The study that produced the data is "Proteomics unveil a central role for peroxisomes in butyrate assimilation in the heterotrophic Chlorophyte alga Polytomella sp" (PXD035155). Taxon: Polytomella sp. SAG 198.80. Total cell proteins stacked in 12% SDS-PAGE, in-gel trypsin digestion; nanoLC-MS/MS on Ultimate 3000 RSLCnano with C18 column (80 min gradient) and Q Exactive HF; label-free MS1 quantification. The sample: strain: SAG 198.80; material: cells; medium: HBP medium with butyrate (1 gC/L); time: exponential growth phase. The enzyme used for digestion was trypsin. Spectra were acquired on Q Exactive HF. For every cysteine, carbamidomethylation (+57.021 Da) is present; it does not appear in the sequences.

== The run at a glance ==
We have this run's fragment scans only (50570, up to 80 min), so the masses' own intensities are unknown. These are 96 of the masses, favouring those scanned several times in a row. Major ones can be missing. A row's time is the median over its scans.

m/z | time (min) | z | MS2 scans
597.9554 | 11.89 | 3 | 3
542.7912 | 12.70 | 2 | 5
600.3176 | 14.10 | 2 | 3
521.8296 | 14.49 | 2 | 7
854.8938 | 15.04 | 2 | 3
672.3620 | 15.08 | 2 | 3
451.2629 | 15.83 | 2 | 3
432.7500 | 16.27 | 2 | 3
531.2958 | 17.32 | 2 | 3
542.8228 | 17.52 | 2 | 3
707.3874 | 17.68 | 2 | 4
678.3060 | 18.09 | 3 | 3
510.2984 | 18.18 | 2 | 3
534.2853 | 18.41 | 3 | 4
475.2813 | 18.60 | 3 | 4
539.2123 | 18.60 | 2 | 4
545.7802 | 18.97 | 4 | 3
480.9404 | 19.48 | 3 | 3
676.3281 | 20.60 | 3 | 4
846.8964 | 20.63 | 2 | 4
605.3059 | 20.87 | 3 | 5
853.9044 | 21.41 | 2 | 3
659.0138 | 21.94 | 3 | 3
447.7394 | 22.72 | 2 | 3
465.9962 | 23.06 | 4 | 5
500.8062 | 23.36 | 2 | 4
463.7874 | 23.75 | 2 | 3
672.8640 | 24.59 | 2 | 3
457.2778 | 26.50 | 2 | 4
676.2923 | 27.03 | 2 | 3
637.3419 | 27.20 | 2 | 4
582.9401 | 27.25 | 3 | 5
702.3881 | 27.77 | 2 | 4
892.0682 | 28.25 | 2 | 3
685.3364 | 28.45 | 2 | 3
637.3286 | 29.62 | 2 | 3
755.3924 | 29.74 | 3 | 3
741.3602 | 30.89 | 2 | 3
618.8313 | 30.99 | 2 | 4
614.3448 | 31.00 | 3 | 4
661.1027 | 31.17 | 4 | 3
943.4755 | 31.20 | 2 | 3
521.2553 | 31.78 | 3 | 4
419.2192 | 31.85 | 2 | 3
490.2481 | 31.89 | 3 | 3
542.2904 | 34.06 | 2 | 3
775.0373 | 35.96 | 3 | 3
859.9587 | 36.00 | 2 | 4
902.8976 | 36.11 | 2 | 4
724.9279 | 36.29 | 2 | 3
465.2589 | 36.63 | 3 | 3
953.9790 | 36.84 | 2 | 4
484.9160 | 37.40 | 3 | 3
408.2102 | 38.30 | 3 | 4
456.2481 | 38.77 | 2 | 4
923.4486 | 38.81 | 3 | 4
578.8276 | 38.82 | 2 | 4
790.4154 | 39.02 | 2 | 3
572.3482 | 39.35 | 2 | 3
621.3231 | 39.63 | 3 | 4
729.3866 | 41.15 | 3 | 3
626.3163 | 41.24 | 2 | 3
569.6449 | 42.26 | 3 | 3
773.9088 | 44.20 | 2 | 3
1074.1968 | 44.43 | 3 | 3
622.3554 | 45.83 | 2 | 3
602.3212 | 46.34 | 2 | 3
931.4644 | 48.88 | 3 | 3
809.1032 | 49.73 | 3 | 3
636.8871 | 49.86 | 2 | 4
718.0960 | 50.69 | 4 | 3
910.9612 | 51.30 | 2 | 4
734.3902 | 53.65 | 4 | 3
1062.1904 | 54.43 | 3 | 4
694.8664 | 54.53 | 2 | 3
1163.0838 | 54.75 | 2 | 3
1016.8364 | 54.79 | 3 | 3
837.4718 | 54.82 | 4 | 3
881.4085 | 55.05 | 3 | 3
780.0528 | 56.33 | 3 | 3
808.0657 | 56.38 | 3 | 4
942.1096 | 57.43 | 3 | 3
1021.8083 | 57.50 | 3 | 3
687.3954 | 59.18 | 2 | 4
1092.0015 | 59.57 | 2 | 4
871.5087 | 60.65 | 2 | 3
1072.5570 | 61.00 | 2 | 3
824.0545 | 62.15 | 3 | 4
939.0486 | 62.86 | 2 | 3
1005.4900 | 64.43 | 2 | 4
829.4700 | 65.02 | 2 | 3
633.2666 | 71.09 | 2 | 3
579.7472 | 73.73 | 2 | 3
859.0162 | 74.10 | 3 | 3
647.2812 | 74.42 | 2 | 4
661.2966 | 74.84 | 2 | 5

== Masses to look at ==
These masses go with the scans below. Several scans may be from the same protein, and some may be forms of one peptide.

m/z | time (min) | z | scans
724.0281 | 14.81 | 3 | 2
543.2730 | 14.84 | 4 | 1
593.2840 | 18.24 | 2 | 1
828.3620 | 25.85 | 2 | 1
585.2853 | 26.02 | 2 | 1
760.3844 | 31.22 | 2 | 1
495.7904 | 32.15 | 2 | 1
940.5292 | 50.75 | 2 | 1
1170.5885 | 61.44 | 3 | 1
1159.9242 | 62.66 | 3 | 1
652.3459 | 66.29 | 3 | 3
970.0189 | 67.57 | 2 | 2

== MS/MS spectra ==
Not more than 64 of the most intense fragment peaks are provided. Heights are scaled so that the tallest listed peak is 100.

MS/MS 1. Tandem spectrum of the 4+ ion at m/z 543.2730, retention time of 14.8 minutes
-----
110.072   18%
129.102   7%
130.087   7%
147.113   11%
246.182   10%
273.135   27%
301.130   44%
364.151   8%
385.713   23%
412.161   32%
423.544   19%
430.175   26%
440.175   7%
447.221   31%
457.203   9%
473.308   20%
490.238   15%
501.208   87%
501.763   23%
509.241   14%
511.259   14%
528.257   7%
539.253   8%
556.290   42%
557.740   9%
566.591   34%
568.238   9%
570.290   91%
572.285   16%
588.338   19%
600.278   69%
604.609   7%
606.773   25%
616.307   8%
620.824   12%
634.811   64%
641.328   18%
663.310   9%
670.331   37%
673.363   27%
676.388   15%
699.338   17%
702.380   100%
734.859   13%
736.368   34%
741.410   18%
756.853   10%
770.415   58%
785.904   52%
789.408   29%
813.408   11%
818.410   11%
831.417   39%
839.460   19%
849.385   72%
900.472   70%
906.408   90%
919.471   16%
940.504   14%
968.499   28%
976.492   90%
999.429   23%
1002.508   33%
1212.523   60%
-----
Ranked matches: {"HYEAVVFRHEAEGGDNLVK": "99%"}
Source protein: Citrate synthase (PPAR00522_LOCUS16963, A0A7S0VEM7, Polytomella parva)
Peak assignments:
702.380 y7
570.290 b9^2
906.408 b16^2
501.208 b4
849.385 b15^2
600.278 b5
634.811 b10^2
785.904 y14^2
301.130 b2
831.417 y8
670.331 b11^2
736.368 y13^2
566.591 b15^3
1002.508 b8
412.161 b3-H2O
447.221 b11^3
273.135 a2
430.175 b3
501.763 b8^2
473.308 y4
588.338 y5
423.544 b10^3
110.072 Imm-H
699.338 b6
572.285 a5
490.238 b12^3
509.241 b13^3
734.859 b12^2
147.113 y1
813.408 y8-H2O
246.182 y2
364.151 internal YEA
528.257 b14^3
604.609 b16^3
130.087 y1-NH3
129.102 y1-H2O

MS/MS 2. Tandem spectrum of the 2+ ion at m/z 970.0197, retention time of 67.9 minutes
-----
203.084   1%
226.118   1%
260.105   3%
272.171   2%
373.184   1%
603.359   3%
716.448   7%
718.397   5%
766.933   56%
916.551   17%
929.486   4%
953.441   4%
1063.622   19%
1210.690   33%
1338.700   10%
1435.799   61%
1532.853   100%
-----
Ranked matches: {"AMGFPPQFFTVLFAIPR": "99%"}
Source protein: Citrate synthase (PPAR00522_LOCUS16963, A0A7S0VEM7, Polytomella parva)
Peak assignments:
1532.853 y13
1435.799 y12
766.933 y13^2
1210.690 y10
1063.622 y9
916.551 y8
716.448 y6
718.397 y12^2
603.359 y5
260.105 b3
272.171 y2
203.084 b2
226.118 internal PQ
373.184 internal PQF

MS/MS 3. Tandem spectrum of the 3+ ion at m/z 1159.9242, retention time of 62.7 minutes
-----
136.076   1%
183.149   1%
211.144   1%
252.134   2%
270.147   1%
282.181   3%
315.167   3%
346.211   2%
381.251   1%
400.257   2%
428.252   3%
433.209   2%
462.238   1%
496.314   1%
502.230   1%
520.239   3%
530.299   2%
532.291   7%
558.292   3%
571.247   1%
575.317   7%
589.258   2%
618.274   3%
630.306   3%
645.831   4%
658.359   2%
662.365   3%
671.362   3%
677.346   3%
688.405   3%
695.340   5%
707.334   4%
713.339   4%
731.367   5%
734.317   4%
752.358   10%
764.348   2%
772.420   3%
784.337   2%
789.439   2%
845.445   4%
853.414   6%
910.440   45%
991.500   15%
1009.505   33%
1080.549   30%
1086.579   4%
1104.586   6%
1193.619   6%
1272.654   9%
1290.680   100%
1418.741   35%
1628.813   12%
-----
Ranked matches: {"LSNIFLTSDISNLPATYSSYPLAVGTGYWAQK": "99%"}
Source protein: Attractin/MKLN-like beta-propeller domain-containing protein (PPAR00522_LOCUS9740, A0A7S0UVS6, Polytomella parva)
Peak assignments:
1290.680 y12
910.440 y8
1418.741 b13
1009.505 y9
1080.549 y10
991.500 b9
752.358 y6
1272.654 y12-H2O
575.317 b5
532.291 y4
1104.586 b10
1193.619 y11
853.414 y7
695.340 y5
1086.579 b10-H2O
315.167 b3
772.420 b7-NH3
282.181 internal LPA
688.405 b6
558.292 b5-NH3
428.252 b4
520.239 internal PATYS
789.439 b7
400.257 a4
346.211 y3
433.209 internal PATY
136.076 Imm-Y
211.144 internal LP
183.149 internal LP-CO
381.251 internal PLAV

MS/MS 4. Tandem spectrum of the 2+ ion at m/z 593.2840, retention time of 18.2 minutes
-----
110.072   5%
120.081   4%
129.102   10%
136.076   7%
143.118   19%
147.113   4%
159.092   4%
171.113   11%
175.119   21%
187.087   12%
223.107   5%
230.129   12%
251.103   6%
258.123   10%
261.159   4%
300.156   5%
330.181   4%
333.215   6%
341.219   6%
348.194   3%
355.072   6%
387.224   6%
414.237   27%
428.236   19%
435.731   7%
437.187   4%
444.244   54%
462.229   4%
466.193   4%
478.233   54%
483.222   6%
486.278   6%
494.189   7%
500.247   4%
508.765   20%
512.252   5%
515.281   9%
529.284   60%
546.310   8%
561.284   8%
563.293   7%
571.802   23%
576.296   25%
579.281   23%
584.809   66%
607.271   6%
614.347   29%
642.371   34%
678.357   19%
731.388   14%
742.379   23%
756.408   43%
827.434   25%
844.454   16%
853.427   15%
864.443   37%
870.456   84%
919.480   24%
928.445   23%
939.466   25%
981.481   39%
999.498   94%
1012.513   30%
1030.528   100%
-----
Ranked matches: {"AWSYVTPM(ox)SK": "85%"}
Source protein: Attractin/MKLN-like beta-propeller domain-containing protein (PPAR00522_LOCUS9740, A0A7S0UVS6, Polytomella parva)
Peak assignments:
478.233 y4
864.443 y8-CH4SO
614.347 y6-CH4SO
414.237 y4-CH4SO
579.281 y5
928.445 y8
230.129 a2
129.102 y1-H2O
258.123 b2
515.281 y5-CH4SO
561.284 precursor-CH4SO^2
136.076 Imm-Y
147.113 y1
159.092 Imm-W

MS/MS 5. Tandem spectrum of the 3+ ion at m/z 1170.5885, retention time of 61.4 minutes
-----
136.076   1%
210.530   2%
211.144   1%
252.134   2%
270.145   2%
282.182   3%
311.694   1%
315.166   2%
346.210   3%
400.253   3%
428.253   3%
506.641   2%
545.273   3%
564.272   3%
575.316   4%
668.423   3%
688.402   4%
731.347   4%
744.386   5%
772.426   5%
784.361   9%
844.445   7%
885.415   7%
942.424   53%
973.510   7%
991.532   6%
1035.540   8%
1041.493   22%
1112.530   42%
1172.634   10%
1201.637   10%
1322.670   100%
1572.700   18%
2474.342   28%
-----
Ranked matches: {"LSNIFLTSDISNLPATYSSYPLAVGTGYW(diox)AQK": "40%"}
Source protein: Attractin/MKLN-like beta-propeller domain-containing protein (PPAR00522_LOCUS9740, A0A7S0UVS6, Polytomella parva), if the peptide is right
Peak assignments:
1322.670 y12
942.424 y8
1112.530 y10
1041.493 y9
784.361 y6
885.415 y7
973.510 b9-H2O
772.426 b7-NH3
688.402 b6
575.316 b5
564.272 y4
400.253 a4
428.253 b4
346.210 y3
282.182 internal LPA
315.166 b3
252.134 internal PAT-H2O
270.145 internal PAT
211.144 internal LP
136.076 Imm-Y

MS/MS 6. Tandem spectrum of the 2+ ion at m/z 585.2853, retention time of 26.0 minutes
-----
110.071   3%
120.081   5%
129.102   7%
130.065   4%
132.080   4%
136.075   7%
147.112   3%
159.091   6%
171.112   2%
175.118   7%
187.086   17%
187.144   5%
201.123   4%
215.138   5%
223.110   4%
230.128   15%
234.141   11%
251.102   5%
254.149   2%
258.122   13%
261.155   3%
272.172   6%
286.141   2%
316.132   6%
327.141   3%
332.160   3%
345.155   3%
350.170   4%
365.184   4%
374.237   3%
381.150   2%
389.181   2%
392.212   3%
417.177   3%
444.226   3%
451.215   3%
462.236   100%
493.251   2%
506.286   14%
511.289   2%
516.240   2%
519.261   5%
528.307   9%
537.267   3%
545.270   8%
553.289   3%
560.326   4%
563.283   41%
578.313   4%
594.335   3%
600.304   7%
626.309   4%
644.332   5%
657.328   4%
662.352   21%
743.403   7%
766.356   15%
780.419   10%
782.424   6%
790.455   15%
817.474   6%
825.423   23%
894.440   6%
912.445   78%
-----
Against scan 4, the neutral mass is about 16.00 Da lighter. The peaks in common include that scan's b2 and y1. Shifted by that mass: scan 4's y4 to 462.236, y5 to 563.283, y8 to 912.445.
Ranked matches: {"AWSYVTPMSK": "99%"}
Source protein: Attractin/MKLN-like beta-propeller domain-containing protein (PPAR00522_LOCUS9740, A0A7S0UVS6, Polytomella parva)
Peak assignments:
462.236 y4
912.445 y8
563.283 y5
662.352 y6
230.128 a2
258.122 b2
234.141 y2
545.270 y5-H2O
136.075 Imm-Y
129.102 y1-H2O
894.440 y8-H2O
316.132 internal PMS
159.091 Imm-W
251.102 internal SY
350.170 internal SYV
365.184 y3
201.123 internal VT
147.112 y1
451.215 internal SYVT
444.226 y4-H2O
345.155 b3
417.177 internal TPMS
327.141 b3-H2O
332.160 internal SYV-H2O

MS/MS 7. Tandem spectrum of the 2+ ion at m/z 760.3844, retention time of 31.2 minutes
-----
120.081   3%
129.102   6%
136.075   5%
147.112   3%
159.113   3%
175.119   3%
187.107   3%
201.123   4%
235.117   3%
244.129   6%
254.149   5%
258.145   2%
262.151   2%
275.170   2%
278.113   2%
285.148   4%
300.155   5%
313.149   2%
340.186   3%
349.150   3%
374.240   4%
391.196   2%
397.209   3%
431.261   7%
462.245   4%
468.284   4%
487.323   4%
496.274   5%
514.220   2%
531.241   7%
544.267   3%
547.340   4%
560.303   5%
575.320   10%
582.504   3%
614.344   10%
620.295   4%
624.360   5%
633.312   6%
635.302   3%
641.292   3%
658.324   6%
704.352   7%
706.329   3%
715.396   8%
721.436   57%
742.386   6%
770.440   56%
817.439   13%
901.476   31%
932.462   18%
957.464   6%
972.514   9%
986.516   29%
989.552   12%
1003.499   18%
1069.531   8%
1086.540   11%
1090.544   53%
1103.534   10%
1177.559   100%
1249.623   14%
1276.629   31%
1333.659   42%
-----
Ranked matches: {"SVGVSSADLEALESR": "99%"}
Source protein: Uncharacterized protein (PPAR00522_LOCUS18327, A0A7S0VGK1, Polytomella parva)
Peak assignments:
1177.559 y11
1090.544 y10
1333.659 y13
1276.629 y12
1003.499 y9
932.462 y8
817.439 y7
575.320 y5
704.352 y6
244.129 b3
658.324 y13-H2O^2
300.155 internal ADL
159.113 a2
187.107 b2
175.119 y1
262.151 y2
391.196 y3
Likely co-fragmented peptide: ASIYNAMPLEGVQK, charge 2, m/z 760.89; its peaks: y1 147.112, y2 275.170, y3 374.240, y4 431.261, y5 560.303, y7 770.440, y8 901.476, y9 972.514, y11 1249.623

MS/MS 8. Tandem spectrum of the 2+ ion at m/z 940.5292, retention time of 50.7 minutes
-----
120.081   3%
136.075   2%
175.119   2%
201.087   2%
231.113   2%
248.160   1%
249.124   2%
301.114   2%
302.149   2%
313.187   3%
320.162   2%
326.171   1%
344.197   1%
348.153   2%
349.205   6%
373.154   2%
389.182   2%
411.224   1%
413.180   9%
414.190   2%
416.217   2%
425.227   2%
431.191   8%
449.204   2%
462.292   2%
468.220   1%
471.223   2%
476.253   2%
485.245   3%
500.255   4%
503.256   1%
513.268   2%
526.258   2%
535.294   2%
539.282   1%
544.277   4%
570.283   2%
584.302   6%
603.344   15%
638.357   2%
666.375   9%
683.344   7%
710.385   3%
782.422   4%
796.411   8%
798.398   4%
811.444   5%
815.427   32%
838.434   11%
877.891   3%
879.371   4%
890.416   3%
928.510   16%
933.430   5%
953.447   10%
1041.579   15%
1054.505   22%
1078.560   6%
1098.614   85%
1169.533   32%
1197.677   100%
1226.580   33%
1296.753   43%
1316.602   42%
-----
Ranked matches: {"AVGDQLVVGLIPDSEIVR": "99%"}
Source protein: ethanolamine-phosphate cytidylyltransferase (PPAR00522_LOCUS14629, A0A7S0V5E8, Polytomella parva)
Peak assignments:
1197.677 y11
1098.614 y10
1296.753 y12
815.427 y7
928.510 y8
603.344 y5
1041.579 y9
584.302 b6
798.398 y7-NH3
301.114 internal GDQ
471.223 b5
175.119 y1
326.171 internal IPD

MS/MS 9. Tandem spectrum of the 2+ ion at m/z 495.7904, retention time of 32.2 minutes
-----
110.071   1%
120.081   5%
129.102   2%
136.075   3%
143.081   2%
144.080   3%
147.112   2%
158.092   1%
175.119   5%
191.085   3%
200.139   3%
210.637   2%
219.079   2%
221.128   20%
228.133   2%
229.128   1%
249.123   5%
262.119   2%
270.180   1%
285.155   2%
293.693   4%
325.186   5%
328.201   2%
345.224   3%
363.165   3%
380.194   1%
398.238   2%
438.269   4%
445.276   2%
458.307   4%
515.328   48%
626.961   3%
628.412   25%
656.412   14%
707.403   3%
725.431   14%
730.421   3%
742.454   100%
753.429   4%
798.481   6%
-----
Ranked matches: {"TFNIGLVAR": "99%"}
Source protein: ethanolamine-phosphate cytidylyltransferase (PPAR00522_LOCUS14629, A0A7S0V5E8, Polytomella parva)
Peak assignments:
742.454 y7
515.328 y5
628.412 y6
221.128 a2
725.431 y7-NH3
120.081 Imm-F
249.123 b2
175.119 y1
458.307 y4
363.165 b3
200.139 internal NI-CO
345.224 y3
228.133 internal NI
328.201 y3-NH3
398.238 internal NIGL
262.119 internal FN
285.155 internal NIG
229.128 y2-NH3
270.180 internal GLV
158.092 y1-NH3

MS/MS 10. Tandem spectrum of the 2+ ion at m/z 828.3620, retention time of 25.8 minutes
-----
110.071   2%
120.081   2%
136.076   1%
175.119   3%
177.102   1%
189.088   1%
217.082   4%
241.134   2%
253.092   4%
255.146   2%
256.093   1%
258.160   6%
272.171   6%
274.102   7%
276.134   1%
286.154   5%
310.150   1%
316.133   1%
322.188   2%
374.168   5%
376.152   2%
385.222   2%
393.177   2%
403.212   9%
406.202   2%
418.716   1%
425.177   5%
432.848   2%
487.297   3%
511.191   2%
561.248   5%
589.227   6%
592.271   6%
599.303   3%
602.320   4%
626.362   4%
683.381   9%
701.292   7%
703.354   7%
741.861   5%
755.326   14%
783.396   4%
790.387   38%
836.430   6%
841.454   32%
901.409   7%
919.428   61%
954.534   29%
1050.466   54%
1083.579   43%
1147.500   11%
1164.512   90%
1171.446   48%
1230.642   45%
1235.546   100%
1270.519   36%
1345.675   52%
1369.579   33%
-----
Ranked matches: {"SEGFANMESSNVMPR": "99%"}
Source protein: Attractin/MKLN-like beta-propeller domain-containing protein (PPAR00522_LOCUS9740, A0A7S0UVS6, Polytomella parva)
Peak assignments:
1235.546 y11
1164.512 y10
919.428 y8
1050.466 y9
790.387 y7
403.212 y3
274.102 b3
703.354 y6
272.171 y2
589.227 b6-NH3
217.082 b2
175.119 y1
255.146 y2-NH3
120.081 Imm-F
189.088 a2
256.093 b3-H2O
276.134 internal GFA

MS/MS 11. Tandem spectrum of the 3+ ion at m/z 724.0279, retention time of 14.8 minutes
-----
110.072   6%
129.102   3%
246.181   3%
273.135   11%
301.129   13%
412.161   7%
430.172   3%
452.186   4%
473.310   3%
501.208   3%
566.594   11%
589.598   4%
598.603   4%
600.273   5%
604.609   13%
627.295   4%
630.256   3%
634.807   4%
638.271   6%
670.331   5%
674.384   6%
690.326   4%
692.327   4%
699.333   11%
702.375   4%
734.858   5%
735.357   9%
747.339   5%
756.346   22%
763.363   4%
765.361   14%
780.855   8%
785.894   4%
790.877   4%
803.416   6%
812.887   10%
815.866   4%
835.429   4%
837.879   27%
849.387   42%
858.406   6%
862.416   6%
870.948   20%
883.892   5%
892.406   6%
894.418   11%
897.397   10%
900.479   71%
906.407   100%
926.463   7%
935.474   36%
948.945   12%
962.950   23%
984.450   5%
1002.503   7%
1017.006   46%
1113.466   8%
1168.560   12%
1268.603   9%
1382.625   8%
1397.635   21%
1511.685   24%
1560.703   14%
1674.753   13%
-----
Same neutral mass as scan 1, in a different charge state and at about the same time. Recurring here: scan 1's b11^2, b12^2, b15^2, b16^2, y2, y4, y7 and y14^2.
Ranked matches: {"HYEAVVFRHEAEGGDNLVK": "99%"}
Source protein: Citrate synthase (PPAR00522_LOCUS16963, A0A7S0VEM7, Polytomella parva)
Peak assignments:
906.407 b16^2
1017.006 y18^2
849.387 b15^2
935.474 y17^2
962.950 b17^2
870.948 y16^2
301.129 b2
1168.560 y11
273.135 a2
699.333 b6
897.397 b16-H2O^2
735.357 b12^2 isotope
1268.603 b10
412.161 b3-H2O
1002.503 b8
926.463 y17-H2O^2
110.072 Imm-H
734.858 b12^2
670.331 b11^2
600.273 b5
835.429 y15^2
785.894 y14^2
634.807 b10^2
702.375 y7
763.363 b13^2
501.208 b4
473.310 y4
246.181 y2
129.102 y1-H2O
430.172 b3

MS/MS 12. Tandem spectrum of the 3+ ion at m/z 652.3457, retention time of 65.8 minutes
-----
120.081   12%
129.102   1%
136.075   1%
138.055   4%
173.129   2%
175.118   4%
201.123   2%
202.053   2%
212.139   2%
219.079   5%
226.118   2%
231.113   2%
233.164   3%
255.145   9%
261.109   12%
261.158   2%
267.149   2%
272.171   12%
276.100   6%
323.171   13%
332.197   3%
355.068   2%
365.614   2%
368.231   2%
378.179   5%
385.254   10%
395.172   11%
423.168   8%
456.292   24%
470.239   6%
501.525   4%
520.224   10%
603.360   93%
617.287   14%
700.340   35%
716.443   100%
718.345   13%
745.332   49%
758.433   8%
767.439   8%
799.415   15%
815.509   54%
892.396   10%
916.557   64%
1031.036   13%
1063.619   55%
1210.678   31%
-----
Compared with scan 2, the neutral mass is about 15.99 Da heavier. Recurring here: that scan's y2, y5, y6, y8 and y9. Moved by the same mass: that scan's b2 to 219.079, b3 to 276.100.
Ranked matches: {"AM(ox)GFPPQFFTVLFAIPR": "99%"}
Source protein: Citrate synthase (PPAR00522_LOCUS16963, A0A7S0VEM7, Polytomella parva)
Peak assignments:
716.443 y6
603.360 y5
916.557 y8
1063.619 y9
815.509 y7
745.332 b7
456.292 y4
323.171 internal PPQ
120.081 Imm-F
272.171 y2
395.172 a4
892.396 b8
385.254 y3
520.224 b5
255.145 y2-NH3
423.168 b4
470.239 internal FPPQ
276.100 b3
219.079 b2
175.118 y1
332.197 internal LFA
233.164 internal LF-CO
226.118 internal PQ
368.231 y3-NH3
201.123 internal TV
261.158 internal LF
173.129 internal TV-CO

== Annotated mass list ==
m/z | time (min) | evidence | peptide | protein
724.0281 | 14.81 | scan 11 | HYEAVVFRHEAEGGDNLVK | Citrate synthase (A0A7S0VEM7)
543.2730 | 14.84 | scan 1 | HYEAVVFRHEAEGGDNLVK | Citrate synthase (A0A7S0VEM7)
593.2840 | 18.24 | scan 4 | AWSYVTPM(ox)SK | Attractin/MKLN-like beta-propeller domain-containing protein (A0A7S0UVS6)
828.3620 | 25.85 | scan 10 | SEGFANMESSNVMPR | Attractin/MKLN-like beta-propeller domain-containing protein (A0A7S0UVS6)
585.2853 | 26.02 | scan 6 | AWSYVTPMSK | Attractin/MKLN-like beta-propeller domain-containing protein (A0A7S0UVS6)
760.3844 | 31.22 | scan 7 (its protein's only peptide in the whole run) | SVGVSSADLEALESR | Uncharacterized protein (A0A7S0VGK1) (rests on one peptide)
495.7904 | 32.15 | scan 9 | TFNIGLVAR | ethanolamine-phosphate cytidylyltransferase (A0A7S0V5E8)
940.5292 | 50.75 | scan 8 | AVGDQLVVGLIPDSEIVR | ethanolamine-phosphate cytidylyltransferase (A0A7S0V5E8)
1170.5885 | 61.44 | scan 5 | LSNIFLTSDISNLPATYSSYPLAVGTGYW(diox)AQK (only a guess) | Attractin/MKLN-like beta-propeller domain-containing protein (A0A7S0UVS6), if the peptide is right
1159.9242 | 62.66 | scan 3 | LSNIFLTSDISNLPATYSSYPLAVGTGYWAQK | Attractin/MKLN-like beta-propeller domain-containing protein (A0A7S0UVS6)
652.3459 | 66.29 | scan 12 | AM(ox)GFPPQFFTVLFAIPR | Citrate synthase (A0A7S0VEM7)
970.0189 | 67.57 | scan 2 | AMGFPPQFFTVLFAIPR | Citrate synthase (A0A7S0VEM7)

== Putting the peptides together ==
- Scans 1, 2, 11 and 12: 2 peptides of Citrate synthase (PPAR00522_LOCUS16963, A0A7S0VEM7, Polytomella parva). These scans cover residues 407-423 and 456-474 of its 491 residues.
- Scans 3, 4, 6 and 10: 3 peptides of Attractin/MKLN-like beta-propeller domain-containing protein (PPAR00522_LOCUS9740, A0A7S0UVS6, Polytomella parva). These scans cover residues 10-24, 73-104 and 305-314 of its 441 residues. Scan 5 may belong here too.
- Scans 8 and 9: 2 peptides of ethanolamine-phosphate cytidylyltransferase (PPAR00522_LOCUS14629, A0A7S0V5E8, Polytomella parva). These scans cover residues 100-117 and 391-399 of its 521 residues.